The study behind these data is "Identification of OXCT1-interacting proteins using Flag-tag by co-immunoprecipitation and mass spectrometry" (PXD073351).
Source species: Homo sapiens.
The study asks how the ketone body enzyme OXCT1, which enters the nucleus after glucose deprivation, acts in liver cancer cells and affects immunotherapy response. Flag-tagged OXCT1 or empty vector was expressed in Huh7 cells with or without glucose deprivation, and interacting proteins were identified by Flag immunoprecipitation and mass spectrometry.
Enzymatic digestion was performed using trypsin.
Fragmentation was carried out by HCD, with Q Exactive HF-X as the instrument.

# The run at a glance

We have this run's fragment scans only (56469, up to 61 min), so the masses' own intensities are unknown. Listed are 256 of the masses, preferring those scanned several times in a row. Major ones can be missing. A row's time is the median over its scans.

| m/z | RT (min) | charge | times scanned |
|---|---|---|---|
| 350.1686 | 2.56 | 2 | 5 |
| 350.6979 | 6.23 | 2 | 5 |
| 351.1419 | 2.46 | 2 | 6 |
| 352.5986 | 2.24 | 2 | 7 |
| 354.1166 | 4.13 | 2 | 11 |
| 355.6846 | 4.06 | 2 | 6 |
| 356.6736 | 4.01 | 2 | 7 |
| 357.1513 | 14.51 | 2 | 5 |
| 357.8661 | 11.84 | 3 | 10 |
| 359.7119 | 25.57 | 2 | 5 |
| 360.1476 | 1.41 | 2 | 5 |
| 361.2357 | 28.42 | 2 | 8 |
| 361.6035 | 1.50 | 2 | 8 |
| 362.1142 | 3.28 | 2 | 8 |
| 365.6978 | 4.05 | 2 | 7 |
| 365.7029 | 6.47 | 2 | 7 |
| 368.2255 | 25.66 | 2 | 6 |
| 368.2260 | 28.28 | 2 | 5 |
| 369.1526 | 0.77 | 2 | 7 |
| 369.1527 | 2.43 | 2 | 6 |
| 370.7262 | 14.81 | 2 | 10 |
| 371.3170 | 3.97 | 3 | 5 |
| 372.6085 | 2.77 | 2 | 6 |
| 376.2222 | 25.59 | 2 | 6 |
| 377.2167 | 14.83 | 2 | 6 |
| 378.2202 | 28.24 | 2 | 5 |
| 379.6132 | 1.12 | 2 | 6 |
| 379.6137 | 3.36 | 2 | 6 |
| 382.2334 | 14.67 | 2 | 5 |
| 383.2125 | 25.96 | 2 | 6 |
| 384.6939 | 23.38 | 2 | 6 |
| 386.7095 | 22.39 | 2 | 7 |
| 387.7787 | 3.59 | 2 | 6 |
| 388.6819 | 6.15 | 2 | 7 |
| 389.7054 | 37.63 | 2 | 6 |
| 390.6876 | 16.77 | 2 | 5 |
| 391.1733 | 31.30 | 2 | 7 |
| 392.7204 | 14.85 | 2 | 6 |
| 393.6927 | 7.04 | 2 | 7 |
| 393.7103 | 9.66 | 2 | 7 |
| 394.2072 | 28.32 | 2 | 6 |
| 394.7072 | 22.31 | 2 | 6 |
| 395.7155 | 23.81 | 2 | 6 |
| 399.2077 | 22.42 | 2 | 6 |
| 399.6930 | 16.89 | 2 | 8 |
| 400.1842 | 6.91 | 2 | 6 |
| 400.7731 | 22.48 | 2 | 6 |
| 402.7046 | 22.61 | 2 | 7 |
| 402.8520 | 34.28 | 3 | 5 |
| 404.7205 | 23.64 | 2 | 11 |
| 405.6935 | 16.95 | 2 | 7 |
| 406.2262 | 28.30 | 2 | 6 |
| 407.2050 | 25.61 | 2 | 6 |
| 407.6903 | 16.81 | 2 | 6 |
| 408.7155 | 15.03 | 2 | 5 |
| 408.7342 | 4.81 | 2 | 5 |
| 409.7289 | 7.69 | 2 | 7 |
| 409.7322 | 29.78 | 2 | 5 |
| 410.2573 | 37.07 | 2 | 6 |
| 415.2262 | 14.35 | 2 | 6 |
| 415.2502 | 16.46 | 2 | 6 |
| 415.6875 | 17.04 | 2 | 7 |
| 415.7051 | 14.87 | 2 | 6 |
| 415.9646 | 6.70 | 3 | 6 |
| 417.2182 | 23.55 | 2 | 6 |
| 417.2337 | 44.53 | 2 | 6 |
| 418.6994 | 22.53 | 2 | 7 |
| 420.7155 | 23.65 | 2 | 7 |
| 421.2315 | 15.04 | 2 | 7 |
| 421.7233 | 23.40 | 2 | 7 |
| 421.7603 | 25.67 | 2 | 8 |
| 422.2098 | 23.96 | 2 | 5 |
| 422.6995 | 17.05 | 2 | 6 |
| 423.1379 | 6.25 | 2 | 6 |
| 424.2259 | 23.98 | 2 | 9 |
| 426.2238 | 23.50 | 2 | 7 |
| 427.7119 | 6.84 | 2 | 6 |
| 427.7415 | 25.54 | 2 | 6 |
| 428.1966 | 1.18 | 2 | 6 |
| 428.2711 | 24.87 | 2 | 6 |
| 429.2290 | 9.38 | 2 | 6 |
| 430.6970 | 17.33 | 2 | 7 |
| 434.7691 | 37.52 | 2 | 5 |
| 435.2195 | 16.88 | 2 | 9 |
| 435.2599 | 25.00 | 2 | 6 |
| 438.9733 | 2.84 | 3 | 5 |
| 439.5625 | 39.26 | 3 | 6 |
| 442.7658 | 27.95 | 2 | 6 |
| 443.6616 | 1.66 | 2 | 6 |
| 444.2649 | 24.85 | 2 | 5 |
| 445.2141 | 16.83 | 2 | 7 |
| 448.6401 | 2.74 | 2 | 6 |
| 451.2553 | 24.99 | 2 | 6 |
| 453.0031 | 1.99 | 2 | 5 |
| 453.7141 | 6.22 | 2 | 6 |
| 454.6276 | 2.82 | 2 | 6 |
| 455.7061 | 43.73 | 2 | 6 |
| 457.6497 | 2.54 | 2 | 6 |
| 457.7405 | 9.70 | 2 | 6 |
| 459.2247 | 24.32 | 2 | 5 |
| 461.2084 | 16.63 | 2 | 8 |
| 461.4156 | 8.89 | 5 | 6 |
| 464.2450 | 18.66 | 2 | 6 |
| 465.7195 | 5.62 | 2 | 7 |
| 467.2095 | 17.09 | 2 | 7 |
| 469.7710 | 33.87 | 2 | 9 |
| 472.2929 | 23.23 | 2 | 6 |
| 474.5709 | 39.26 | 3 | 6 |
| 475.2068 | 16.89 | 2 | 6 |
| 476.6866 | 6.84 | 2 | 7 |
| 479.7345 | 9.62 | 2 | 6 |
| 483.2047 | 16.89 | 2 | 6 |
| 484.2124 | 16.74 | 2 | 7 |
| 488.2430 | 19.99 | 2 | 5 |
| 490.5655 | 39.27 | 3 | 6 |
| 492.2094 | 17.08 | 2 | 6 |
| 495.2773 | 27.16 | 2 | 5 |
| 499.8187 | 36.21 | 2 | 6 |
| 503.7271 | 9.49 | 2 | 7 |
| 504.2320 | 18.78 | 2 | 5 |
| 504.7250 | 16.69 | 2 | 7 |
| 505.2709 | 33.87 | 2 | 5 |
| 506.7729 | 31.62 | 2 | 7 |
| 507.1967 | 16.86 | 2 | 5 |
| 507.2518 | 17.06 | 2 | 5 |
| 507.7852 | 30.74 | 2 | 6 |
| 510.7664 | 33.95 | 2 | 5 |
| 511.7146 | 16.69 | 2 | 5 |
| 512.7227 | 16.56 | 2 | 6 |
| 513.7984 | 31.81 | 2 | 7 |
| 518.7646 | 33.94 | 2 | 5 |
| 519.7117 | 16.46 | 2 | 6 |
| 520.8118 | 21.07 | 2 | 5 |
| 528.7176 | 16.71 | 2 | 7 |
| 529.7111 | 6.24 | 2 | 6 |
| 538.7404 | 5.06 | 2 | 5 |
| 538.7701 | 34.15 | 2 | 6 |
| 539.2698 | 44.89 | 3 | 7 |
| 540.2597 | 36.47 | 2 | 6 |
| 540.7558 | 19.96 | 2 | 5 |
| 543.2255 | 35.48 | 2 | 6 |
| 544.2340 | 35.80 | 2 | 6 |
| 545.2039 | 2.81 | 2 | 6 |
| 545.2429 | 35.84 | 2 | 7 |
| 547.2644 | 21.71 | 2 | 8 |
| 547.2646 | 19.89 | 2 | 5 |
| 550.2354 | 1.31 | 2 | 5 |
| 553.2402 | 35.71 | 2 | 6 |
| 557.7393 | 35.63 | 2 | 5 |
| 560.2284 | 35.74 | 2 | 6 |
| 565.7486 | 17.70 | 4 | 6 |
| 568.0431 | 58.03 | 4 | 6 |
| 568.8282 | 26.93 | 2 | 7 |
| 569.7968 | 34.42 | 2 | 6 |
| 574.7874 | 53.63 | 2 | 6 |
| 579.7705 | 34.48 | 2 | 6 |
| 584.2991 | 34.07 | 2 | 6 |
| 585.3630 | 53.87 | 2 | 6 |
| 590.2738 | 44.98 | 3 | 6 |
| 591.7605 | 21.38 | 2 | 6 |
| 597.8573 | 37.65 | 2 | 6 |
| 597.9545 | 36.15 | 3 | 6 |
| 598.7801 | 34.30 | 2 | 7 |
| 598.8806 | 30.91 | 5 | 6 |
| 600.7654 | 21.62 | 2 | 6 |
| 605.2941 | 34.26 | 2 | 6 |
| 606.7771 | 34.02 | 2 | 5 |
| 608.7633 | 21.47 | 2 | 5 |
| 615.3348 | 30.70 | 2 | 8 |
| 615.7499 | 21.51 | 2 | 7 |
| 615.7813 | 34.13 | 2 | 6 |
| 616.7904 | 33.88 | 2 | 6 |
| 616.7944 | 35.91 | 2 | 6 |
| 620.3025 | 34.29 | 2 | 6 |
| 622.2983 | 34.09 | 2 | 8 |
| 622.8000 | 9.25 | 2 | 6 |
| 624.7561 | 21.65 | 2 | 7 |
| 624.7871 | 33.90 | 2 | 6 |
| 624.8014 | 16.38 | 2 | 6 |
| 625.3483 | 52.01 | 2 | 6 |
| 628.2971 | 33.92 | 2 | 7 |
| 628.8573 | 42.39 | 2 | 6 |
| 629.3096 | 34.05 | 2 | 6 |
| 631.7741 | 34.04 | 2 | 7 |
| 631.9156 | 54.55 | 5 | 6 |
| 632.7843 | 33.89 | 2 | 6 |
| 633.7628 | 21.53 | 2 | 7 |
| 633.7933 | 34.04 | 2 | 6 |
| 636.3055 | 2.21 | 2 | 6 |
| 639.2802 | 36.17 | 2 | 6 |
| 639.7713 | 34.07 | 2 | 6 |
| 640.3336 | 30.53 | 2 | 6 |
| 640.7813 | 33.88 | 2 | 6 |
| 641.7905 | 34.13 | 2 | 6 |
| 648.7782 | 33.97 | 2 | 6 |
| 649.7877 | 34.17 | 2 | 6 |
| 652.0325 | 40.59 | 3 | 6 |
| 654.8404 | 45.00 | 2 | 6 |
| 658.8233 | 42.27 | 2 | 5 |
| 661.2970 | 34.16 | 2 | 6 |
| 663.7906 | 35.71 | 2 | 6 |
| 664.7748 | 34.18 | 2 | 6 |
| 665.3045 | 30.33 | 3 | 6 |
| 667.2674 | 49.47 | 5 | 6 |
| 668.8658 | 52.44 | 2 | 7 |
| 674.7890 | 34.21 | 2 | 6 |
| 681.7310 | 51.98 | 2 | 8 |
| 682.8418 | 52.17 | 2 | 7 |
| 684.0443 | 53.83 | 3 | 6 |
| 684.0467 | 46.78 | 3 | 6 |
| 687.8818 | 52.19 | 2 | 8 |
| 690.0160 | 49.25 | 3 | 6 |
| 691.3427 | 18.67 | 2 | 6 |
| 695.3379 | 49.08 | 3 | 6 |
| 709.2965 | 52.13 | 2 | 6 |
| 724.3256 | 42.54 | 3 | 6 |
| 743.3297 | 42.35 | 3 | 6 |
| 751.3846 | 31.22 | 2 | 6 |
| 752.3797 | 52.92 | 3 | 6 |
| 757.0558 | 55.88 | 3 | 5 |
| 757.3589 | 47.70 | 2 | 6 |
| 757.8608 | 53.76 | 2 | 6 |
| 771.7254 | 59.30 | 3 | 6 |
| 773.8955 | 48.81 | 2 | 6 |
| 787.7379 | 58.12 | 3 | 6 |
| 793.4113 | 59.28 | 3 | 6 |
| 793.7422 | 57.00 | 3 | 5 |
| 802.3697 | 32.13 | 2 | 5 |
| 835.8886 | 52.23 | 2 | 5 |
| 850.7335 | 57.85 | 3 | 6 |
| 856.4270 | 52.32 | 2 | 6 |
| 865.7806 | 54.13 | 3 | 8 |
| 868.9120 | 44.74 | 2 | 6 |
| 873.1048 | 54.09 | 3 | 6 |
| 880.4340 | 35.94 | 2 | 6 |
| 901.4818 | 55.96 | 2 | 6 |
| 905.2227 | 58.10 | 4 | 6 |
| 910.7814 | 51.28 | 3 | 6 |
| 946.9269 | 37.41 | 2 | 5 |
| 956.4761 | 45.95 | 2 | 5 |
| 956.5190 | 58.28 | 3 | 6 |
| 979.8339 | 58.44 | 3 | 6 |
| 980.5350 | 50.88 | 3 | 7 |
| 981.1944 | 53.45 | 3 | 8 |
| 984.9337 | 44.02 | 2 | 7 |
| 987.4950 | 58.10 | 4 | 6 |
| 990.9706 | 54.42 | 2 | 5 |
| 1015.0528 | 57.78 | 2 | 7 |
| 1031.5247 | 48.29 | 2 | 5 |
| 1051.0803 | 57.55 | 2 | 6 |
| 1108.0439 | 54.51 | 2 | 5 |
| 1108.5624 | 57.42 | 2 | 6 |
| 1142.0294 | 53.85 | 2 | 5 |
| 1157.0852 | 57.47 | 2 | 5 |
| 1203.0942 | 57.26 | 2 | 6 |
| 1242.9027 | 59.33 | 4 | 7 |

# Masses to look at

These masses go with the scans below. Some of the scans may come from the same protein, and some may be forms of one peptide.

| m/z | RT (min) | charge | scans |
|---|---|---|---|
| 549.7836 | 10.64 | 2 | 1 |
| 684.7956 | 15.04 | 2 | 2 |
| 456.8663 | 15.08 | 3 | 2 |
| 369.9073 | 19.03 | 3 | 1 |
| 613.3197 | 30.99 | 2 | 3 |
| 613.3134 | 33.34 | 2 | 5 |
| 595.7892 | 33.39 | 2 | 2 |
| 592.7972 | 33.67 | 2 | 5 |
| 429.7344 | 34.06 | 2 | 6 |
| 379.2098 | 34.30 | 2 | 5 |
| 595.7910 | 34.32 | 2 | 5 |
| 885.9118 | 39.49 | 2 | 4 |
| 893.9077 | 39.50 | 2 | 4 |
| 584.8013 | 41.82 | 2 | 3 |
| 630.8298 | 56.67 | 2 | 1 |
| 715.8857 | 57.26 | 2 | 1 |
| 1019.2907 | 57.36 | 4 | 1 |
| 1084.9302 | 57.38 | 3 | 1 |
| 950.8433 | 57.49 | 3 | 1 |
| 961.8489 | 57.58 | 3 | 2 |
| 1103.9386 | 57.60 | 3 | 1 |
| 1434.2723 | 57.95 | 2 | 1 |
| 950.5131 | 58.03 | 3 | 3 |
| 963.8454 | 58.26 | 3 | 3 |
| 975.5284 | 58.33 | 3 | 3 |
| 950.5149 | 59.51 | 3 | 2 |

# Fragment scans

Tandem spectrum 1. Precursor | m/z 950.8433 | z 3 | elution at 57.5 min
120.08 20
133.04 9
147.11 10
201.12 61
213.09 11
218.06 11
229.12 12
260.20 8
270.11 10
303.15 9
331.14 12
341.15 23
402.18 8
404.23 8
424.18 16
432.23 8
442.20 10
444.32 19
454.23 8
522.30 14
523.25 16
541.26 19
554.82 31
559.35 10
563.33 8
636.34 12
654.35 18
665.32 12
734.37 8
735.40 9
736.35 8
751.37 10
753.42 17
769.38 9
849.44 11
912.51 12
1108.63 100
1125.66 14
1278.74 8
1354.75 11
What each peak is: none
Leading candidate: none found

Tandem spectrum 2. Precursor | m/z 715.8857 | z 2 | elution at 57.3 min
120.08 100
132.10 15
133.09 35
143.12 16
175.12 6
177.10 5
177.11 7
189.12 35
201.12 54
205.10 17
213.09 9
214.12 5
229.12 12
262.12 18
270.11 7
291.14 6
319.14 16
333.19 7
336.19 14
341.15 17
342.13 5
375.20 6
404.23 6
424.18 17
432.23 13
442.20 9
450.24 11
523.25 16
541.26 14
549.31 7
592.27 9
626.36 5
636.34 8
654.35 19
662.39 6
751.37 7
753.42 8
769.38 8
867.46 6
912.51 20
What each peak is: 132.10 is y1 +L | 189.12 is y2 +G | 336.19 is y3 +F | 450.24 is y5 +GG | 549.31 is y6 +V | 662.39 is y7 +L | 229.12 is b2 +DI | 769.38 is b8 | 375.20 is y4-H2O | 751.37 is b8-H2O | 201.12 is a2 | 177.10 is GF-CO internal | 205.10 is GF internal | 213.09 is PD internal | 214.12 is VGG internal | 262.12 is GGF internal | 270.11 is PDG internal | 319.14 is GGFG internal | 341.15 is PDGA internal | 442.20 is PDGAT internal | 541.26 is PDGATV internal | 120.08 is F immonium
Leading candidate: DIPDGATVLVGGFGL (firm)
Protein: Succinyl-CoA:3-ketoacid coenzyme A transferase 1, mitochondrial (OXCT1, P55809)

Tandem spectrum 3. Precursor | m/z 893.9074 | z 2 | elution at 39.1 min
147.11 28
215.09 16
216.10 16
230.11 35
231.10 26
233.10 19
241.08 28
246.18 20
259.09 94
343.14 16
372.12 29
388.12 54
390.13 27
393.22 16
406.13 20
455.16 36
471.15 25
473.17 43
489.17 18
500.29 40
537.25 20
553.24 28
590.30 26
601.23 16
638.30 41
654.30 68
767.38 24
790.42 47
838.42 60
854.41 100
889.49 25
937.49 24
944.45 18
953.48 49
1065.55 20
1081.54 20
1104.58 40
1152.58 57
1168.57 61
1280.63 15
What each peak is: 147.11 is y1 +K | 246.18 is y2 +V | 393.22 is y3 +M[Oxidation] | 553.24 is y4 +C[Carbamidomethyl] | 654.30 is y5 +T | 767.38 is y6 +I | 854.41 is y7 +S | 953.48 is y8 +V | 1081.54 is y9 +Q | 1168.57 is y10 +S | 259.09 is b2 +EE | 390.13 is b3 +M | 590.30 is y5-CH4SO | 790.42 is y7-CH4SO | 889.49 is y8-CH4SO | 1104.58 is y10-CH4SO | 241.08 is b2-H2O | 372.12 is b3-H2O | 473.17 is b4-H2O | 601.23 is b5-H2O | 231.10 is a2 | 215.09 is MT-H2O internal | 216.10 is QS internal | 230.11 is TQ internal | 233.10 is MT internal
Leading candidate: EEMTQSQVSITC[Carbamidomethyl]M[Oxidation]VK (firm)

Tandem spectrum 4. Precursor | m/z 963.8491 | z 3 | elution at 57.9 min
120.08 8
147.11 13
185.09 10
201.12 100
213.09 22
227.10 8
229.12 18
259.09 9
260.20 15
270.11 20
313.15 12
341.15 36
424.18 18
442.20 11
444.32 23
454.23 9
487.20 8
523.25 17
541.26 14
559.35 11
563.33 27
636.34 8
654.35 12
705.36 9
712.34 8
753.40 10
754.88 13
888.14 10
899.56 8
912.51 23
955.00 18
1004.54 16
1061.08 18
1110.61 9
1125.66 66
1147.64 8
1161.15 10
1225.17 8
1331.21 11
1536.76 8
What each peak is: 147.11 is y1 +K | 260.20 is y2 +L | 444.32 is y4 +AL | 559.35 is y5 +D | 899.56 is y8 +NLI | 1147.64 is y10 +PE[Cation:Na] | 955.00 is y18 2+ | 1004.54 is y19 2+ +V | 1061.08 is y20 2+ +L | 1110.61 is y21 2+ +V | 1225.17 is y24 2+ +GAT | 1331.21 is y26 2+ +PD | 229.12 is b2 +DI | 201.12 is a2 | 185.09 is PD-CO internal | 213.09 is PD internal | 270.11 is PDG internal | 341.15 is PDGA internal | 442.20 is PDGAT internal | 541.26 is PDGATV internal | 120.08 is F immonium
Leading candidate: DIPDGATVLVGGFGLC[Carbamidomethyl]GIPENLIDALLK + a sodium ion in place of a proton (+21.982 Da) (site open) (tentative)
Protein: Succinyl-CoA:3-ketoacid coenzyme A transferase 1, mitochondrial (OXCT1, P55809), if the peptide is right

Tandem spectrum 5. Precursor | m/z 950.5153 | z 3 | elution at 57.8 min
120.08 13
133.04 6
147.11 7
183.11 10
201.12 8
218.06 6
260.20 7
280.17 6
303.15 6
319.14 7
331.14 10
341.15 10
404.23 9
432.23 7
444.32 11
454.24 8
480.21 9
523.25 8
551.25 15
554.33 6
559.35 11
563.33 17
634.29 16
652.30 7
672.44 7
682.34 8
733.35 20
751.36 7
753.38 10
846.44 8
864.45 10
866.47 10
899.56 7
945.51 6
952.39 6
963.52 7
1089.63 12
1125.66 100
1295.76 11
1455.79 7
What each peak is: 147.11 is y1 +K | 260.20 is y2 +L | 444.32 is y4 +AL | 559.35 is y5 +D | 672.44 is y6 +I | 899.56 is y8 +NL | 1125.66 is y10 +PE | 563.33 is y10 2+ | 1295.76 is y12 +GI | 1455.79 is y13 +C[Carbamidomethyl] | 480.21 is b5 | 551.25 is b6 +A | 652.30 is b7 +T | 751.36 is b8 +V | 864.45 is b9 +L | 963.52 is b10 +V | 554.33 is y10-H2O 2+ | 634.29 is b7-H2O | 733.35 is b8-H2O | 846.44 is b9-H2O | 945.51 is b10-H2O | 183.11 is a2 | 280.17 is a3 | 523.25 is a6 | 201.12 is TV internal | 218.06 is C[Carbamidomethyl]G internal | 319.14 is GGFG internal | 331.14 is GLC[Carbamidomethyl] internal | 341.15 is PEN internal | 454.24 is IPEN internal | 682.34 is PENLID internal | 120.08 is F immonium | 133.04 is C(cam) immonium
Leading candidate: D[Dehydrated]IPDGATVLVGGFGLC[Carbamidomethyl]GIPENLIDALLK (tentative) / DIPD[Dehydrated]GATVLVGGFGLC[Carbamidomethyl]GIPENLIDALLK (tentative) / DIPDGAT[Dehydrated]VLVGGFGLC[Carbamidomethyl]GIPENLIDALLK (speculative)
Protein: Succinyl-CoA:3-ketoacid coenzyme A transferase 1, mitochondrial (OXCT1, P55809)

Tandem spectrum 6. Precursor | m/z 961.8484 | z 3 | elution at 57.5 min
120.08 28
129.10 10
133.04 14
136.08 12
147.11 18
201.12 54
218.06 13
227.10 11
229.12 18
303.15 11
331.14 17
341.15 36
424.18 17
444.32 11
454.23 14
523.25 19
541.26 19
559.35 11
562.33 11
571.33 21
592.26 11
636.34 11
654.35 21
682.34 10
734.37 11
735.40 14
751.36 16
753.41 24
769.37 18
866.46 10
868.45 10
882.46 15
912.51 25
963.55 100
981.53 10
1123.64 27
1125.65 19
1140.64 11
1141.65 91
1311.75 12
What each peak is: 147.11 is y1 +K | 444.32 is y4 +ALL | 559.35 is y5 +D | 1141.65 is y10 | 571.33 is y10 2+ | 1311.75 is y12 +GI | 229.12 is b2 +DI | 769.37 is b8 | 882.46 is b9 +L | 981.53 is b10 +V | 129.10 is y1-H2O | 1123.64 is y10-H2O | 562.33 is y10-H2O 2+ | 751.36 is b8-H2O | 201.12 is a2 | 218.06 is C[Carbamidomethyl]G internal | 331.14 is GLC[Carbamidomethyl] internal | 341.15 is PDGA internal | 541.26 is PDGATV internal | 120.08 is F immonium | 133.04 is C(cam) immonium
Leading candidate: DIPDGATVLVGGFGLC[Carbamidomethyl]GIP[Oxidation]ENLIDALLK (speculative)
Protein: Succinyl-CoA:3-ketoacid coenzyme A transferase 1, mitochondrial (OXCT1, P55809), if the peptide is right

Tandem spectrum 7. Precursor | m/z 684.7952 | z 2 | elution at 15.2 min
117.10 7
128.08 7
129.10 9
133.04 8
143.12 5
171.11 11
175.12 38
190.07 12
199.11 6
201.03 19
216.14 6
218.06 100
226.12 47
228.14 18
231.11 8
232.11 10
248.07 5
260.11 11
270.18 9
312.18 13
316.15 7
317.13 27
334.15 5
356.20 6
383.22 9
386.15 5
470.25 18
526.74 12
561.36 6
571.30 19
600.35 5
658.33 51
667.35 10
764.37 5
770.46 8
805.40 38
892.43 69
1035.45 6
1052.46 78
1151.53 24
What each peak is: 175.12 is y1 +R | 312.18 is y2 +H | 383.22 is y3 +A | 470.25 is y4 +S | 571.30 is y5 +T | 658.33 is y6 +S | 805.40 is y7 +F | 892.43 is y8 +S | 1052.46 is y9 +C[Carbamidomethyl] | 526.74 is y9 2+ | 1151.53 is y10 +V | 218.06 is b2 +GC[Carbamidomethyl] | 317.13 is b3 +V | 190.07 is a2 | 232.11 is C[Carbamidomethyl]V-CO internal | 248.07 is C[Carbamidomethyl]S internal | 260.11 is C[Carbamidomethyl]V internal | 133.04 is C(cam) immonium
Leading candidate: GC[Carbamidomethyl]VC[Carbamidomethyl]SFSTSAHR (firm)
Protein: Succinyl-CoA:3-ketoacid coenzyme A transferase 1, mitochondrial (OXCT1, P55809)

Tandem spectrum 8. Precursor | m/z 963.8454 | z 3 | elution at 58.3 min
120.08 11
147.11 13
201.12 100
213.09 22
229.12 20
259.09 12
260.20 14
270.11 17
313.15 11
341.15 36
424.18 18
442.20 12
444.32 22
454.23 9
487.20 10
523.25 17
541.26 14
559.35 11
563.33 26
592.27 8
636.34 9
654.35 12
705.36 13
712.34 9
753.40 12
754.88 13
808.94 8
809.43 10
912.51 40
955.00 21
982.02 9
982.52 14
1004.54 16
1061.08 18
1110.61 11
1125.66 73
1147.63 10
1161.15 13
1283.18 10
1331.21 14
What each peak is: 147.11 is y1 +K | 260.20 is y2 +L | 444.32 is y4 +AL | 559.35 is y5 +D | 1147.63 is y10 | 955.00 is y18 2+ | 1004.54 is y19 2+ +V | 1061.08 is y20 2+ +L | 1110.61 is y21 2+ +V | 1161.15 is y22 2+ +T | 1331.21 is y26 2+ | 229.12 is b2 +DI | 201.12 is a2 | 270.11 is PDG internal | 341.15 is PDGA internal | 442.20 is PDGAT internal | 541.26 is PDGATV internal | 120.08 is F immonium
Leading candidate: DIPDGATVLVGGFGLC[Carbamidomethyl]GIPENLIDALLK plus a sodium ion in place of a proton (+21.982 Da), site not determined (tentative)
Protein: Succinyl-CoA:3-ketoacid coenzyme A transferase 1, mitochondrial (OXCT1, P55809), if the peptide is right

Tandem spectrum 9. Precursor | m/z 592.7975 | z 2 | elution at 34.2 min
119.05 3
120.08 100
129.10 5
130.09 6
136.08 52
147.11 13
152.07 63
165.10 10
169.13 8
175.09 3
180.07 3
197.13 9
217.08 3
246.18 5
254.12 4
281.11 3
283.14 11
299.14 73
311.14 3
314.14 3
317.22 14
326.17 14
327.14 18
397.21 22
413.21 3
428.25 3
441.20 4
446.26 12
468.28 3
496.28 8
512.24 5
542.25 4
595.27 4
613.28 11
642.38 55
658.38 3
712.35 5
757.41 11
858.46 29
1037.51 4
What each peak is: none
Leading candidate: no confident match

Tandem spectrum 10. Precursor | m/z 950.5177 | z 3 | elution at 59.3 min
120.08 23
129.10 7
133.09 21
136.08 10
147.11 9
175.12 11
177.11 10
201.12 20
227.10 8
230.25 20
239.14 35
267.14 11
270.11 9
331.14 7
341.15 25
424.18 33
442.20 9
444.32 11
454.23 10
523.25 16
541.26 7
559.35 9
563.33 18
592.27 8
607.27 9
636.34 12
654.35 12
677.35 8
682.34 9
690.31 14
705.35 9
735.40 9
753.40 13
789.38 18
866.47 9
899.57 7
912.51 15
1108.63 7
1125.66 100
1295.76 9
What each peak is: 147.11 is y1 +K | 444.32 is y4 +ALL | 559.35 is y5 +D | 1125.66 is y10 | 563.33 is y10 2+ | 1295.76 is y12 +GI | 129.10 is y1-H2O | 1108.63 is y10-NH3 | 201.12 is a2 | 270.11 is PDG internal | 331.14 is GLC[Carbamidomethyl] internal | 341.15 is PEN internal | 424.18 is PDGAT[Dehydrated] internal | 454.23 is IPEN internal | 523.25 is PDGAT[Dehydrated]V internal | 682.34 is PENLID internal | 120.08 is F immonium
Leading candidate: DIPDGAT[Dehydrated]VLVGGFGLC[Carbamidomethyl]GIPENLIDALLK (speculative) / DIPD[Dehydrated]GATVLVGGFGLC[Carbamidomethyl]GIPENLIDALLK (speculative) / D[Dehydrated]IPDGATVLVGGFGLC[Carbamidomethyl]GIPENLIDALLK (speculative)
Protein: Succinyl-CoA:3-ketoacid coenzyme A transferase 1, mitochondrial (OXCT1, P55809), if the peptide is right

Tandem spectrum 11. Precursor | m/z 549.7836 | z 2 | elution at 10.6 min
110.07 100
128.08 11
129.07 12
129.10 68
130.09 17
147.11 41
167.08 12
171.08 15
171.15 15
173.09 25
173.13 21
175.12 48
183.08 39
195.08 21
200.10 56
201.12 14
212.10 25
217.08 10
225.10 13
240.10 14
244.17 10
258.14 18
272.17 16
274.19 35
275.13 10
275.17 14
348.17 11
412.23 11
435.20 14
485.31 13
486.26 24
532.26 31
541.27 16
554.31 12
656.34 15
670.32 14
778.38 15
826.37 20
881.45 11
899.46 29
What each peak is: none
Leading candidate: no confident match

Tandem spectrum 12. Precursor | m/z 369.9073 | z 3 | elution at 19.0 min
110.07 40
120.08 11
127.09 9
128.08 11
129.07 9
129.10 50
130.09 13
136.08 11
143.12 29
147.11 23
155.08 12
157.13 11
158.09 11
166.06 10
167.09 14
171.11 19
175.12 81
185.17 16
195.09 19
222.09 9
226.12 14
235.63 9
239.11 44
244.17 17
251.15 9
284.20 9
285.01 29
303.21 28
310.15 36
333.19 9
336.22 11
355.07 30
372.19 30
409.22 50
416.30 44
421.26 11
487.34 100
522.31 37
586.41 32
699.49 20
What each peak is: 175.12 is y1 +R | 303.21 is y2 +K | 416.30 is y3 +L | 487.34 is y4 +A | 244.17 is y4 2+ | 586.41 is y5 +V | 699.49 is y6 +L | 336.22 is y9 3+ +HAV | 239.11 is b2 +TH | 310.15 is b3 +A | 409.22 is b4 +V | 522.31 is b5 +L | 158.09 is y1-NH3 | 143.12 is AV-CO internal | 171.11 is AV internal | 284.20 is AVL internal | 421.26 is HAVL internal | 110.07 is H immonium
Leading candidate: THAVLVALKR (firm)
Protein: Proteasome subunit alpha type-1 (PSMA1, P25786)

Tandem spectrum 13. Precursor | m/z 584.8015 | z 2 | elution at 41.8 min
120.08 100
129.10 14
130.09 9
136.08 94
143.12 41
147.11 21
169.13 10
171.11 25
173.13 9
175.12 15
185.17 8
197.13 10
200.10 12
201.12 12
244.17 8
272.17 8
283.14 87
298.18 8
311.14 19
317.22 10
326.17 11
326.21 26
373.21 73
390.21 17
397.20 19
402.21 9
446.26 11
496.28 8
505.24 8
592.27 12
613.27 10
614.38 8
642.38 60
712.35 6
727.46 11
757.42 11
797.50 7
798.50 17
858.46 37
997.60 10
What each peak is: 147.11 is y1 +K | 317.22 is y3 +AV | 446.26 is y4 +E | 642.38 is y6 +PV | 757.42 is y7 +D | 858.46 is y8 +T | 311.14 is b2 +FY | 129.10 is y1-H2O | 130.09 is y1-NH3 | 283.14 is a2 | 143.12 is AV-CO internal | 169.13 is PV-CO internal | 171.11 is AV internal | 197.13 is PV internal | 326.17 is PVE internal | 496.28 is PVEAV internal | 120.08 is F immonium | 136.08 is Y immonium
Leading candidate: FYTDPVEAVK (firm)
Protein: Succinyl-CoA:3-ketoacid coenzyme A transferase 1, mitochondrial (OXCT1, P55809)

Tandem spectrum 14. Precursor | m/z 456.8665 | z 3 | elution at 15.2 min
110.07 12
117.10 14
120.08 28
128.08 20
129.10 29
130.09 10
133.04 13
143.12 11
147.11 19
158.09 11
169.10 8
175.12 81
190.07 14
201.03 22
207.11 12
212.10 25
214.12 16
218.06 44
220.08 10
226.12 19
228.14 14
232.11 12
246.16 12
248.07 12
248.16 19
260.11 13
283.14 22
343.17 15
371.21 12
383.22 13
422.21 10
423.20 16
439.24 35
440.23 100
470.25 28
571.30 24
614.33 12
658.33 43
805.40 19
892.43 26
Same neutral mass as scan 7, at another charge and at about the same time. The peaks in common include that scan's b2, y1, y3, y4, y5, y6, y7 and y8.
What each peak is: 175.12 is y1 +R | 383.22 is y3 +AH | 470.25 is y4 +S | 571.30 is y5 +T | 658.33 is y6 +S | 805.40 is y7 +F | 892.43 is y8 +S | 218.06 is b2 +GC[Carbamidomethyl] | 158.09 is y1-NH3 | 190.07 is a2 | 110.07 is H immonium | 120.08 is F immonium | 133.04 is C(cam) immonium
Leading candidate: GC[Carbamidomethyl]VC[Carbamidomethyl]SFSTSAHR (firm)
Protein: Succinyl-CoA:3-ketoacid coenzyme A transferase 1, mitochondrial (OXCT1, P55809)

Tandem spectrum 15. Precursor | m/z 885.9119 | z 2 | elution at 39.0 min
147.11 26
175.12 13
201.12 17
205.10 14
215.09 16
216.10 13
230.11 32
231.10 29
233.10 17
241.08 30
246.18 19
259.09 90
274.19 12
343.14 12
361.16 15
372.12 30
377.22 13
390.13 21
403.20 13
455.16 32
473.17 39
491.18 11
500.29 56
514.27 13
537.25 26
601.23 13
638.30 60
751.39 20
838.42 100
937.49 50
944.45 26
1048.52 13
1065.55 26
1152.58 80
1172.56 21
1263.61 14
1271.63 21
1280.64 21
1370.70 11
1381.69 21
Relative to scan 3, this peptide measures about 15.99 Da lighter. Shared peaks include scan 3's b2, b3, y1 and y2. Shifted by that mass: scan 3's y3 to 377.22, y4 to 537.25, y5 to 638.30, y6 to 751.39, y7 to 838.42.
What each peak is: 147.11 is y1 +K | 246.18 is y2 +V | 377.22 is y3 +M | 537.25 is y4 +C[Carbamidomethyl] | 638.30 is y5 +T | 751.39 is y6 +I | 838.42 is y7 +S | 937.49 is y8 +V | 1065.55 is y9 +Q | 1152.58 is y10 +S | 1280.64 is y11 +Q | 1381.69 is y12 +T | 259.09 is b2 +EE | 390.13 is b3 +M | 491.18 is b4 +T | 1048.52 is y9-NH3 | 1263.61 is y11-NH3 | 241.08 is b2-H2O | 372.12 is b3-H2O | 473.17 is b4-H2O | 601.23 is b5-H2O | 231.10 is a2 | 201.12 is SI internal | 205.10 is MT-CO internal | 215.09 is MT-H2O internal | 216.10 is QS internal | 230.11 is TQ internal | 233.10 is MT internal | 343.14 is MTQ-H2O internal | 361.16 is MTQ internal
Leading candidate: EEMTQSQVSITC[Carbamidomethyl]MVK (firm)

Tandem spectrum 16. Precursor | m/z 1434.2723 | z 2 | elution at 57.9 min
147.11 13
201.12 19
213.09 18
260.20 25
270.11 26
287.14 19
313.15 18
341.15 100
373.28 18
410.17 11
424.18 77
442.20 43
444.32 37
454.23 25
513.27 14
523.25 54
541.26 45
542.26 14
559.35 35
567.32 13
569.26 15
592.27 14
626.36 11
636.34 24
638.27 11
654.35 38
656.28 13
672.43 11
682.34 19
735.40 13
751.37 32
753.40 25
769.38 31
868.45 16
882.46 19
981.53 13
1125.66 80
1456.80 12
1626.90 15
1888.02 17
What each peak is: 147.11 is y1 +K | 260.20 is y2 +L | 373.28 is y3 +L | 444.32 is y4 +A | 559.35 is y5 +D | 672.43 is y6 +I | 1125.66 is y10 | 569.26 is b6 | 769.38 is b8 +TV | 882.46 is b9 +L | 981.53 is b10 +V | 751.37 is b8-H2O | 201.12 is a2 | 541.26 is a6 | 270.11 is PDG internal | 341.15 is PEN internal | 442.20 is PDGAT internal | 454.23 is IPEN internal | 567.32 is PENLI internal | 682.34 is PENLID internal
Leading candidate: DIPDGATVLVGGFGLC[Carbamidomethyl]GIPENLIDALLK (good)
Protein: Succinyl-CoA:3-ketoacid coenzyme A transferase 1, mitochondrial (OXCT1, P55809)

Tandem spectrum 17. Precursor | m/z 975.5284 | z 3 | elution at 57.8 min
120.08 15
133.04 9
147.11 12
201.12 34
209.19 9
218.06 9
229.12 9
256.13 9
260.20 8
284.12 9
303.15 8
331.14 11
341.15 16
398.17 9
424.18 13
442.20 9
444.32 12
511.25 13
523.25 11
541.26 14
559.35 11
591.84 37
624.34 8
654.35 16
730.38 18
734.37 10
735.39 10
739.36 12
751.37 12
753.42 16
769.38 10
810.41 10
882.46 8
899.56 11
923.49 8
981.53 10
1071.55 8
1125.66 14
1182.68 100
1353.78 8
What each peak is: 147.11 is y1 +K | 260.20 is y2 +L | 444.32 is y4 +AL | 559.35 is y5 +D | 899.56 is y8 +NLI | 1182.68 is y10 +PE[Carbamidomethyl] | 591.84 is y10 2+ | 229.12 is b2 +DI | 769.38 is b8 | 882.46 is b9 +L | 981.53 is b10 +V | 751.37 is b8-H2O | 201.12 is a2 | 218.06 is C[Carbamidomethyl]G internal | 256.13 is PE[Carbamidomethyl]-CO internal | 284.12 is PE[Carbamidomethyl] internal | 331.14 is GLC[Carbamidomethyl] internal | 341.15 is PDGA internal | 398.17 is PE[Carbamidomethyl]N internal | 442.20 is PDGAT internal | 511.25 is IPE[Carbamidomethyl]N internal | 541.26 is PDGATV internal | 624.34 is PE[Carbamidomethyl]NLI internal | 739.36 is PE[Carbamidomethyl]NLID internal | 120.08 is F immonium | 133.04 is C(cam) immonium
Leading candidate: DIPDGATVLVGGFGLC[Carbamidomethyl]GIPE[Carbamidomethyl]NLIDALLK (tentative)
Protein: Succinyl-CoA:3-ketoacid coenzyme A transferase 1, mitochondrial (OXCT1, P55809), if the peptide is right

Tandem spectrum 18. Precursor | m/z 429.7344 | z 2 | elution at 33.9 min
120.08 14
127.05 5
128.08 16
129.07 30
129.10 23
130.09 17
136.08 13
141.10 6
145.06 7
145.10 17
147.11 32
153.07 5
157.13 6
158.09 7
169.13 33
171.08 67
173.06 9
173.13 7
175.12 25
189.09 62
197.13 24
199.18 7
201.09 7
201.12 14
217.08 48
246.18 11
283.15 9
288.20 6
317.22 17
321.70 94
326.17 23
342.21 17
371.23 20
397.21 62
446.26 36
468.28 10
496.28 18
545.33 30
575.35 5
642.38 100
Against scan 13, this peptide measures about 310.13 Da lighter. Shared peaks include scan 13's y1, y3, y4 and y6.
What each peak is: 147.11 is y1 +K | 246.18 is y2 +V | 317.22 is y3 +A | 446.26 is y4 +E | 545.33 is y5 +V | 642.38 is y6 +P | 321.70 is y6 2+ | 217.08 is b2 +TD | 129.10 is y1-H2O | 130.09 is y1-NH3 | 189.09 is a2 | 169.13 is PV-CO internal | 197.13 is PV internal | 201.09 is EA internal | 326.17 is PVE internal | 397.21 is PVEA internal | 496.28 is PVEAV internal
Leading candidate: TDPVEAVK (firm)
Protein: Succinyl-CoA:3-ketoacid coenzyme A transferase 1, mitochondrial (OXCT1, P55809)

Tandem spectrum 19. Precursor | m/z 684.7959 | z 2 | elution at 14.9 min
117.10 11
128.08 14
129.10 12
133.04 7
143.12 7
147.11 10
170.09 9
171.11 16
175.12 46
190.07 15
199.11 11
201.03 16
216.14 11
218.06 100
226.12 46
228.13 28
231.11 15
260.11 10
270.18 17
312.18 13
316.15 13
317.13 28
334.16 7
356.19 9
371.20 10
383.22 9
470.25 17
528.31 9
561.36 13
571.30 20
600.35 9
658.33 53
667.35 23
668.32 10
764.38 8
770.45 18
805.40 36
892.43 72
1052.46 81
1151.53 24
The same neutral mass as scan 14, at another charge and at about the same time. The peaks in common include scan 14's b2, y1, y3, y4, y5, y6, y7 and y8.
What each peak is: 175.12 is y1 +R | 312.18 is y2 +H | 383.22 is y3 +A | 470.25 is y4 +S | 571.30 is y5 +T | 658.33 is y6 +S | 805.40 is y7 +F | 892.43 is y8 +S | 1052.46 is y9 +C[Carbamidomethyl] | 1151.53 is y10 +V | 218.06 is b2 +GC[Carbamidomethyl] | 317.13 is b3 +V | 190.07 is a2 | 260.11 is C[Carbamidomethyl]V internal | 133.04 is C(cam) immonium
Leading candidate: GC[Carbamidomethyl]VC[Carbamidomethyl]SFSTSAHR (firm)
Protein: Succinyl-CoA:3-ketoacid coenzyme A transferase 1, mitochondrial (OXCT1, P55809)

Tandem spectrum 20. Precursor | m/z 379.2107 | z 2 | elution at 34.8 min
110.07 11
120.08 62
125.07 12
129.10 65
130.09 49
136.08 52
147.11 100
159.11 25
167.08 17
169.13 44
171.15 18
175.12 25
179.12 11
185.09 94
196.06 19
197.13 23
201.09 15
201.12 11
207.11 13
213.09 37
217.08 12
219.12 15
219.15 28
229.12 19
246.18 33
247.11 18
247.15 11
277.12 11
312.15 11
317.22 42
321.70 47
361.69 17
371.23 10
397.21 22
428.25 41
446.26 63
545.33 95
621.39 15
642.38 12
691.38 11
Relative to scan 18, the neutral mass is about 101.05 Da lighter. Shared peaks include that scan's y1, y2, y3, y4, y5, y6 and y6 2+.
What each peak is: 147.11 is y1 +K | 246.18 is y2 +V | 317.22 is y3 +A | 446.26 is y4 +E | 545.33 is y5 +V | 642.38 is y6 +P | 321.70 is y6 2+ | 213.09 is b2 +DP | 129.10 is y1-H2O | 130.09 is y1-NH3 | 428.25 is y4-H2O | 185.09 is a2 | 169.13 is PV-CO internal | 197.13 is PV internal | 201.09 is EA internal | 201.12 is VE-CO internal | 229.12 is VE internal | 397.21 is PVEA internal
Leading candidate: DPVEAVK (firm)
Protein: Succinyl-CoA:3-ketoacid coenzyme A transferase 1, mitochondrial (OXCT1, P55809)

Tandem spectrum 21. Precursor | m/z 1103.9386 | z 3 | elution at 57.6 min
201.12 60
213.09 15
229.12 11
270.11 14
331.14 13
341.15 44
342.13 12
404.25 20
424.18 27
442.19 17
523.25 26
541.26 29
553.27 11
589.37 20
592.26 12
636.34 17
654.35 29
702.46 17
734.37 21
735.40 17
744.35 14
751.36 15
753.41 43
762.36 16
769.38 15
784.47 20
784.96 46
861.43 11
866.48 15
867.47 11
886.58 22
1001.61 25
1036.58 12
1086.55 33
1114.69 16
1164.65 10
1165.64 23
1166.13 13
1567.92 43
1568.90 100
What each peak is: 404.25 is y4 | 589.37 is y5 +K[Carbamidomethyl] | 702.46 is y6 +L | 886.58 is y8 +AL | 1001.61 is y9 +D | 1114.69 is y10 +I | 1567.92 is y14 | 784.47 is y14 2+ | 229.12 is b2 +DI | 769.38 is b8 | 751.36 is b8-H2O | 201.12 is a2 | 270.11 is PDG internal | 331.14 is GLC[Carbamidomethyl] internal | 341.15 is PEN internal | 442.19 is PDGAT internal | 541.26 is PDGATV internal
Leading candidate: DIPDGATVLVGGFGLC[Carbamidomethyl]GIPENLIDALLK[Carbamidomethyl]TGVK (tentative)
Protein: Succinyl-CoA:3-ketoacid coenzyme A transferase 1, mitochondrial (OXCT1, P55809), if the peptide is right

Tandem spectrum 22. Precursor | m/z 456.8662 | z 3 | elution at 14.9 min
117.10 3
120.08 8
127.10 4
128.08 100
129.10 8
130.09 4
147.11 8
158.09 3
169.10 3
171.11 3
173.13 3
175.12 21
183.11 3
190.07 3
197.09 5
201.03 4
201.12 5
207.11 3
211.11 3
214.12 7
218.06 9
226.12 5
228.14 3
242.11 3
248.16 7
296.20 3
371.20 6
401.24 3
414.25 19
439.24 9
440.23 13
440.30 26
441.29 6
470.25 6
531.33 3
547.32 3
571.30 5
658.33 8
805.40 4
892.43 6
The same neutral mass as scan 19, at another charge and at about the same time. Shared peaks include scan 19's b2, y1, y4, y5, y6, y7 and y8.
What each peak is: 175.12 is y1 +R | 470.25 is y4 +SAH | 571.30 is y5 +T | 658.33 is y6 +S | 805.40 is y7 +F | 892.43 is y8 +S | 218.06 is b2 +GC[Carbamidomethyl] | 158.09 is y1-NH3 | 190.07 is a2 | 120.08 is F immonium
Leading candidate: GC[Carbamidomethyl]VC[Carbamidomethyl]SFSTSAHR (firm)
Protein: Succinyl-CoA:3-ketoacid coenzyme A transferase 1, mitochondrial (OXCT1, P55809)

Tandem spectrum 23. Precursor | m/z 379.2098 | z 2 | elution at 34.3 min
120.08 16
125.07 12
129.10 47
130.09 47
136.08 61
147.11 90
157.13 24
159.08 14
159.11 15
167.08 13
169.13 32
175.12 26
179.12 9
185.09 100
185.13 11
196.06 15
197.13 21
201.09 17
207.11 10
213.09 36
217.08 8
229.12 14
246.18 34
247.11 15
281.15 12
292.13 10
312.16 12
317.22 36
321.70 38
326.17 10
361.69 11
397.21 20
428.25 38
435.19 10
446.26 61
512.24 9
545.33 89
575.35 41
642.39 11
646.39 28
Same precursor as scan 20. The peaks in common include that scan's b2, y1, y2, y3, y4, y5, y6 and y6 2+.
What each peak is: 147.11 is y1 +K | 246.18 is y2 +V | 317.22 is y3 +A | 446.26 is y4 +E | 545.33 is y5 +V | 642.39 is y6 +P | 321.70 is y6 2+ | 213.09 is b2 +DP | 312.16 is b3 +V | 512.24 is b5 +EA | 129.10 is y1-H2O | 130.09 is y1-NH3 | 428.25 is y4-H2O | 185.09 is a2 | 169.13 is PV-CO internal | 197.13 is PV internal | 201.09 is EA internal | 229.12 is VE internal | 326.17 is PVE internal | 397.21 is PVEA internal
Leading candidate: DPVEAVK (firm)
Protein: Succinyl-CoA:3-ketoacid coenzyme A transferase 1, mitochondrial (OXCT1, P55809)

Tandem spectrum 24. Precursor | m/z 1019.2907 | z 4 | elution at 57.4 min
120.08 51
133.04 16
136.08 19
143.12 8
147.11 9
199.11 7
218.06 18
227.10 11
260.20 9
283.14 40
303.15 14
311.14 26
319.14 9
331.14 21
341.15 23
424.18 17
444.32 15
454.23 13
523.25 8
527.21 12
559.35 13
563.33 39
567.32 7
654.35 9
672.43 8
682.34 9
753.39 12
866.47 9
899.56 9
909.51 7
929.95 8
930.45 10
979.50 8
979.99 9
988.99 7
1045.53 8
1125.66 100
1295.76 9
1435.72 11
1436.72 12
What each peak is: 147.11 is y1 +K | 260.20 is y2 +L | 444.32 is y4 +AL | 559.35 is y5 +D | 672.43 is y6 +I | 899.56 is y8 +NL | 1125.66 is y10 +PE | 563.33 is y10 2+ | 1295.76 is y12 +GI | 311.14 is b2 +FY | 527.21 is b4 +TD | 1435.72 is b12 | 929.95 is b17-H2O 2+ | 979.99 is b18-NH3 2+ | 283.14 is a2 | 199.11 is PE-CO internal | 218.06 is C[Carbamidomethyl]G internal | 227.10 is PE internal | 319.14 is GGFG internal | 331.14 is GLC[Carbamidomethyl] internal | 341.15 is PEN internal | 454.23 is IPEN internal | 567.32 is PENLI internal | 682.34 is PENLID internal | 120.08 is F immonium | 133.04 is C(cam) immonium | 136.08 is Y immonium | 930.45 is b17-H2O 2+ isotope | 1436.72 is b12 isotope
Leading candidate: FYTDPVEAVK[Carbamidomethyl]DIPDGATVLVGGFGLC[Carbamidomethyl]GIPENLIDALLK (speculative) / FYTDPVE[Carbamidomethyl]AVKDIPDGATVLVGGFGLC[Carbamidomethyl]GIPENLIDALLK (speculative)
Protein: Succinyl-CoA:3-ketoacid coenzyme A transferase 1, mitochondrial (OXCT1, P55809), if the peptide is right

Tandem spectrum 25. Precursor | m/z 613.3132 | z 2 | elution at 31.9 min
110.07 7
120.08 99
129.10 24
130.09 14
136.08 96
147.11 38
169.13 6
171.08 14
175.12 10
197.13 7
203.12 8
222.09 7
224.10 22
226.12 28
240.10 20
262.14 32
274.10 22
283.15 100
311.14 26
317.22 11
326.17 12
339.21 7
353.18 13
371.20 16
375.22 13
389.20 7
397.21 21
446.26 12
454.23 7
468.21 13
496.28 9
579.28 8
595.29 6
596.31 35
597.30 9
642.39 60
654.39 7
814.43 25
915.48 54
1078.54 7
Compared with scan 13, the neutral mass is about 57.02 Da heavier. The peaks in common include scan 13's b2, y1, y3, y4 and y6. Shifted by that mass: that scan's y7 to 814.43, y8 to 915.48.
What each peak is: 147.11 is y1 +K | 317.22 is y3 +AV | 446.26 is y4 +E | 642.39 is y6 +PV | 814.43 is y7 +D[Carbamidomethyl] | 915.48 is y8 +T | 1078.54 is y9 +Y | 311.14 is b2 +FY | 129.10 is y1-H2O | 130.09 is y1-NH3 | 283.15 is a2 | 169.13 is PV-CO internal | 197.13 is PV internal | 274.10 is TD[Carbamidomethyl] internal | 326.17 is PVE internal | 397.21 is PVEA internal | 496.28 is PVEAV internal | 120.08 is F immonium | 136.08 is Y immonium
Leading candidate: FYTD[Carbamidomethyl]PVEAVK (good)
Protein: Succinyl-CoA:3-ketoacid coenzyme A transferase 1, mitochondrial (OXCT1, P55809)

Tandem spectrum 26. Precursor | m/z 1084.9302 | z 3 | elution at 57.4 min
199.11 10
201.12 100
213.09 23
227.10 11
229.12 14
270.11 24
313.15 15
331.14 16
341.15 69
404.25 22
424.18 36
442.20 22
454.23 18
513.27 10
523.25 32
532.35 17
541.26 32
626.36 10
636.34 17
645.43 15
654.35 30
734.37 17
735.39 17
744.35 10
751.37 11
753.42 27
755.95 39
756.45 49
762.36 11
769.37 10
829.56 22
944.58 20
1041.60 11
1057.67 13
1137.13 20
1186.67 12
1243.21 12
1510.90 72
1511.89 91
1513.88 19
Compared with scan 16, this peptide measures about 385.24 Da heavier. Recurring here: that scan's b8. Moved by the same mass: scan 16's y1 to 532.35 (y5 here), y2 to 645.43 (y6 here), y4 to 829.56 (y8 here), y5 to 944.58 (y9 here), y6 to 1057.67 (y10 here).
What each peak is: 404.25 is y4 | 532.35 is y5 +K | 645.43 is y6 +L | 829.56 is y8 +AL | 944.58 is y9 +D | 1057.67 is y10 +I | 1510.90 is y14 | 755.95 is y14 2+ | 229.12 is b2 +DI | 769.37 is b8 | 751.37 is b8-H2O | 201.12 is a2 | 270.11 is PDG internal | 331.14 is GLC[Carbamidomethyl] internal | 341.15 is PEN internal | 442.20 is PDGAT internal | 454.23 is IPEN internal | 541.26 is PDGATV internal | 756.45 is y14 2+ isotope | 1511.89 is y14 isotope
Leading candidate: DIPDGATVLVGGFGLC[Carbamidomethyl]GIPENLIDALLKTGVK (good)
Protein: Succinyl-CoA:3-ketoacid coenzyme A transferase 1, mitochondrial (OXCT1, P55809)

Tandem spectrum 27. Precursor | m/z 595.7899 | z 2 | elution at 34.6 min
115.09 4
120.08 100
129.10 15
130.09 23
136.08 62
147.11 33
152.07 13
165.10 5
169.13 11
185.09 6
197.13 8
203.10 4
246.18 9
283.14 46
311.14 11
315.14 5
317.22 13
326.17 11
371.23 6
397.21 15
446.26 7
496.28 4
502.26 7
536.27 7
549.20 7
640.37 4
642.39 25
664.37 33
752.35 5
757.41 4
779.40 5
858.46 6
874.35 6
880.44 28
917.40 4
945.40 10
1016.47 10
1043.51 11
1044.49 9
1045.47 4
Relative to scan 13, this peptide measures about 21.98 Da heavier. Recurring here: scan 13's b2, y1, y3, y4 and y6. Shifted by that mass: that scan's y7 to 779.40, y8 to 880.44.
What each peak is: 147.11 is y1 +K | 246.18 is y2 +V | 317.22 is y3 +A | 446.26 is y4 +E | 642.39 is y6 +PV | 779.40 is y7 +D[Cation:Na] | 880.44 is y8 +T | 1043.51 is y9 +Y | 311.14 is b2 +FY | 549.20 is b4 +TD[Cation:Na] | 945.40 is b8 | 129.10 is y1-H2O | 130.09 is y1-NH3 | 283.14 is a2 | 917.40 is a8 | 169.13 is PV-CO internal | 197.13 is PV internal | 326.17 is PVE internal | 397.21 is PVEA internal | 496.28 is PVEAV internal | 120.08 is F immonium | 136.08 is Y immonium
Leading candidate: FYTDPVEAVK plus a sodium ion in place of a proton (+21.982 Da), site not determined (good)
Protein: Succinyl-CoA:3-ketoacid coenzyme A transferase 1, mitochondrial (OXCT1, P55809)

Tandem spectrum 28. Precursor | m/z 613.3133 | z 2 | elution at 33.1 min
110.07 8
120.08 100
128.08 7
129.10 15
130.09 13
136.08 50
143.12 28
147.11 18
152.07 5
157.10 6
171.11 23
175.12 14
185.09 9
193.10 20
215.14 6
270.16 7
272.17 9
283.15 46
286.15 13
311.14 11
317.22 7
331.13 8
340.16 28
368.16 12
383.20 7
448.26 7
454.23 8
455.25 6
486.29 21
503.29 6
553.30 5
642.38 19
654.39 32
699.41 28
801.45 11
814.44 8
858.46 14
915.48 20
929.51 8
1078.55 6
Same precursor as scan 25. A modification may sit on another residue here, which would move the fragments between the two sites. Recurring here: that scan's b2, y1, y3, y7, y8 and y9.
What each peak is: 147.11 is y1 +K | 317.22 is y3 +AV | 503.29 is y4 +E[Carbamidomethyl] | 699.41 is y6 +PV | 814.44 is y7 +D | 915.48 is y8 +T | 1078.55 is y9 +Y | 311.14 is b2 +FY | 129.10 is y1-H2O | 130.09 is y1-NH3 | 283.15 is a2 | 143.12 is AV-CO internal | 171.11 is AV internal | 383.20 is PVE[Carbamidomethyl] internal | 454.23 is PVE[Carbamidomethyl]A internal | 553.30 is PVE[Carbamidomethyl]AV internal | 120.08 is F immonium | 136.08 is Y immonium
Leading candidate: FYTDPVE[Carbamidomethyl]AVK (fair)
Protein: Succinyl-CoA:3-ketoacid coenzyme A transferase 1, mitochondrial (OXCT1, P55809), if the peptide is right

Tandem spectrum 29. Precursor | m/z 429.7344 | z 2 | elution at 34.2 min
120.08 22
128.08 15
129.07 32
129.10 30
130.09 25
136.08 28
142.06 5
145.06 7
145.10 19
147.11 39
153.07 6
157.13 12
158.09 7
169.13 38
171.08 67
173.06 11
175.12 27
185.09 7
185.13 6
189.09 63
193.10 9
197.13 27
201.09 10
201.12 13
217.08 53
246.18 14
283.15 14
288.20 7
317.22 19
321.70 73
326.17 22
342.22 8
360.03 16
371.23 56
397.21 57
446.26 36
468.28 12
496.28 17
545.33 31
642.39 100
The same precursor as scan 18 and at about the same time. Shared peaks include scan 18's b2, y1, y2, y3, y4, y5, y6 and y6 2+.
What each peak is: 147.11 is y1 +K | 246.18 is y2 +V | 317.22 is y3 +A | 446.26 is y4 +E | 545.33 is y5 +V | 642.39 is y6 +P | 321.70 is y6 2+ | 217.08 is b2 +TD | 129.10 is y1-H2O | 130.09 is y1-NH3 | 189.09 is a2 | 169.13 is PV-CO internal | 197.13 is PV internal | 201.09 is EA internal | 326.17 is PVE internal | 397.21 is PVEA internal | 496.28 is PVEAV internal
Leading candidate: TDPVEAVK (firm)
Protein: Succinyl-CoA:3-ketoacid coenzyme A transferase 1, mitochondrial (OXCT1, P55809)

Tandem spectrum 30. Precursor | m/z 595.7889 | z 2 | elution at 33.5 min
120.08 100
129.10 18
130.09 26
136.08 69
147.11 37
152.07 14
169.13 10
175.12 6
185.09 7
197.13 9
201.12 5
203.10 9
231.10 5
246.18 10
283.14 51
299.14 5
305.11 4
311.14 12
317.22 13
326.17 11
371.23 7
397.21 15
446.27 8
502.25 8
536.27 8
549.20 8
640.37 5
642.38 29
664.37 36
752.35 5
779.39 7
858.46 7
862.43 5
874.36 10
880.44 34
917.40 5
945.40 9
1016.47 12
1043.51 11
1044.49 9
Same precursor as scan 27. The peaks in common include that scan's y1, y2, y3, y4, y6, y7, y8 and y9.
What each peak is: 147.11 is y1 +K | 246.18 is y2 +V | 317.22 is y3 +A | 446.27 is y4 +E | 642.38 is y6 +PV | 779.39 is y7 +D[Cation:Na] | 880.44 is y8 +T | 1043.51 is y9 +Y | 311.14 is b2 +FY | 549.20 is b4 +TD[Cation:Na] | 874.36 is b7 +PVE | 945.40 is b8 +A | 129.10 is y1-H2O | 130.09 is y1-NH3 | 862.43 is y8-H2O | 283.14 is a2 | 917.40 is a8 | 169.13 is PV-CO internal | 197.13 is PV internal | 326.17 is PVE internal | 397.21 is PVEA internal | 120.08 is F immonium | 136.08 is Y immonium
Leading candidate: FYTDPVEAVK with a sodium ion in place of a proton (+21.982 Da) (unlocalised) (good)
Protein: Succinyl-CoA:3-ketoacid coenzyme A transferase 1, mitochondrial (OXCT1, P55809)

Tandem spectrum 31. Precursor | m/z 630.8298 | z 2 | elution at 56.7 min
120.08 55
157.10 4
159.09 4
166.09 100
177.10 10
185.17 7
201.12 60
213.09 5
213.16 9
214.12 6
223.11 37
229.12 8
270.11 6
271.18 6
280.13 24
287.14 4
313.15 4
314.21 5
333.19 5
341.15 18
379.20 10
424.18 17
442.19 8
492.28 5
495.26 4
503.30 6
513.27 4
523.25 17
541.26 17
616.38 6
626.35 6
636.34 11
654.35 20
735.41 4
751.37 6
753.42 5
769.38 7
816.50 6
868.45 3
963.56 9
Against scan 2, this peptide measures about 170.11 Da lighter. Shared peaks include that scan's b2 and b8. Moved by the same mass: scan 2's y3 to 166.09 (y1 here), y5 to 280.13 (y3 here), y6 to 379.20 (y4 here), y7 to 492.28 (y5 here).
What each peak is: 166.09 is y1 +F | 223.11 is y2 +G | 280.13 is y3 +G | 379.20 is y4 +V | 492.28 is y5 +L | 229.12 is b2 +DI | 769.38 is b8 | 751.37 is b8-H2O | 201.12 is a2 | 157.10 is VG internal | 185.17 is VL-CO internal | 213.09 is PD internal | 213.16 is VL internal | 214.12 is VGG internal | 270.11 is PDG internal | 314.21 is TVL internal | 341.15 is PDGA internal | 442.19 is PDGAT internal | 541.26 is PDGATV internal | 120.08 is F immonium
Leading candidate: DIPDGATVLVGGF (firm)
Protein: Succinyl-CoA:3-ketoacid coenzyme A transferase 1, mitochondrial (OXCT1, P55809)

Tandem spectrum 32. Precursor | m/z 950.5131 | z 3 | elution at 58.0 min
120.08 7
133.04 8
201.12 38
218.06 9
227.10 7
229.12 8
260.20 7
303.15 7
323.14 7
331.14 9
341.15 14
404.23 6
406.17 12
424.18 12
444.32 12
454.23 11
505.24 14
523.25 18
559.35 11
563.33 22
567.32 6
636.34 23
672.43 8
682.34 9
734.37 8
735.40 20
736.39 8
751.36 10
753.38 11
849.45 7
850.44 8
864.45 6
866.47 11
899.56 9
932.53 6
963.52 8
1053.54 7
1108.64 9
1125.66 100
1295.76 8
What each peak is: 260.20 is y2 +LK | 444.32 is y4 +AL | 559.35 is y5 +D | 672.43 is y6 +I | 899.56 is y8 +NL | 1125.66 is y10 +PE | 563.33 is y10 2+ | 1295.76 is y12 +GI | 229.12 is b2 +DI | 751.36 is b8 | 864.45 is b9 +L | 963.52 is b10 +V | 1108.64 is y10-NH3 | 201.12 is a2 | 218.06 is C[Carbamidomethyl]G internal | 227.10 is PE internal | 323.14 is PEN-H2O internal | 331.14 is GLC[Carbamidomethyl] internal | 341.15 is PEN internal | 424.18 is PDGAT[Dehydrated] internal | 454.23 is IPEN internal | 523.25 is PDGAT[Dehydrated]V internal | 567.32 is PENLI internal | 682.34 is PENLID internal | 120.08 is F immonium | 133.04 is C(cam) immonium
Leading candidate: DIPDGAT[Dehydrated]VLVGGFGLC[Carbamidomethyl]GIPENLIDALLK (speculative) / DIPD[Dehydrated]GATVLVGGFGLC[Carbamidomethyl]GIPENLIDALLK (speculative)
Protein: Succinyl-CoA:3-ketoacid coenzyme A transferase 1, mitochondrial (OXCT1, P55809), if the peptide is right

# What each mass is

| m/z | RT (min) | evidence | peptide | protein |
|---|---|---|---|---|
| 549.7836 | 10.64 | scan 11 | unassigned | - |
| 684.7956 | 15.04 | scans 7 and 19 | GC[Carbamidomethyl]VC[Carbamidomethyl]SFSTSAHR | OXCT1 |
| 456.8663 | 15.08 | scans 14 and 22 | GC[Carbamidomethyl]VC[Carbamidomethyl]SFSTSAHR | OXCT1 |
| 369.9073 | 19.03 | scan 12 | THAVLVALKR | PSMA1 |
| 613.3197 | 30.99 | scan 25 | FYTD[Carbamidomethyl]PVEAVK | OXCT1 |
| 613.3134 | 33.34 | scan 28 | FYTDPVE[Carbamidomethyl]AVK (uncertain) | OXCT1, if the peptide is right |
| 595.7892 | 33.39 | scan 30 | FYTDPVEAVK with a sodium ion in place of a proton (+21.982 Da); the site is not settled | OXCT1 |
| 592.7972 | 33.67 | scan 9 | unassigned | - |
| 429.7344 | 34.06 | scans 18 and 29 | TDPVEAVK | OXCT1 |
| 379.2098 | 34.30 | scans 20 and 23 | DPVEAVK | OXCT1 |
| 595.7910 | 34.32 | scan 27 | FYTDPVEAVK and a sodium ion in place of a proton (+21.982 Da), position not fixed by the fragments | OXCT1 |
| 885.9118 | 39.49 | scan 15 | EEMTQSQVSITC[Carbamidomethyl]MVK | - |
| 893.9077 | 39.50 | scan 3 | EEMTQSQVSITC[Carbamidomethyl]M[Oxidation]VK | - |
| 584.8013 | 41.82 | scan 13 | FYTDPVEAVK | OXCT1 |
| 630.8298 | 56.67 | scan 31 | DIPDGATVLVGGF | OXCT1 |
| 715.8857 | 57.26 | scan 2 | DIPDGATVLVGGFGL | OXCT1 |
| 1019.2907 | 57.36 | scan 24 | FYTDPVEAVK[Carbamidomethyl]DIPDGATVLVGGFGLC[Carbamidomethyl]GIPENLIDALLK (only a guess) | OXCT1, if the peptide is right |
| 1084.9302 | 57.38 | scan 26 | DIPDGATVLVGGFGLC[Carbamidomethyl]GIPENLIDALLKTGVK | OXCT1 |
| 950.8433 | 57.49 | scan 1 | unassigned | - |
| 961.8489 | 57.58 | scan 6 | DIPDGATVLVGGFGLC[Carbamidomethyl]GIP[Oxidation]ENLIDALLK (only a guess) | OXCT1, if the peptide is right |
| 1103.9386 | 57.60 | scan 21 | DIPDGATVLVGGFGLC[Carbamidomethyl]GIPENLIDALLK[Carbamidomethyl]TGVK (only a guess) | OXCT1, if the peptide is right |
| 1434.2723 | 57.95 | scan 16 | DIPDGATVLVGGFGLC[Carbamidomethyl]GIPENLIDALLK | OXCT1 |
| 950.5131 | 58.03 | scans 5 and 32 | D[Dehydrated]IPDGATVLVGGFGLC[Carbamidomethyl]GIPENLIDALLK (site uncertain) | OXCT1 |
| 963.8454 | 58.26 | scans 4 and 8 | DIPDGATVLVGGFGLC[Carbamidomethyl]GIPENLIDALLK with a sodium ion in place of a proton (+21.982 Da); the site is not settled (only a guess) | OXCT1, if the peptide is right |
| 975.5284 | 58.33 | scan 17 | DIPDGATVLVGGFGLC[Carbamidomethyl]GIPE[Carbamidomethyl]NLIDALLK (only a guess) | OXCT1, if the peptide is right |
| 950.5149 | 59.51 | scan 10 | DIPDGAT[Dehydrated]VLVGGFGLC[Carbamidomethyl]GIPENLIDALLK (only a guess) | OXCT1, if the peptide is right |

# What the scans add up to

- Scans 2, 5, 7, 13, 14, 16, 18, 19, 20, 22, 23, 25, 26, 27, 29, 30 and 31: 8 peptides of Succinyl-CoA:3-ketoacid coenzyme A transferase 1, mitochondrial (OXCT1, P55809). These scans cover residues 27-38 and 42-83 of its 520 residues. Scans 4, 6, 8, 10, 17, 21, 24, 28 and 32 may belong here too.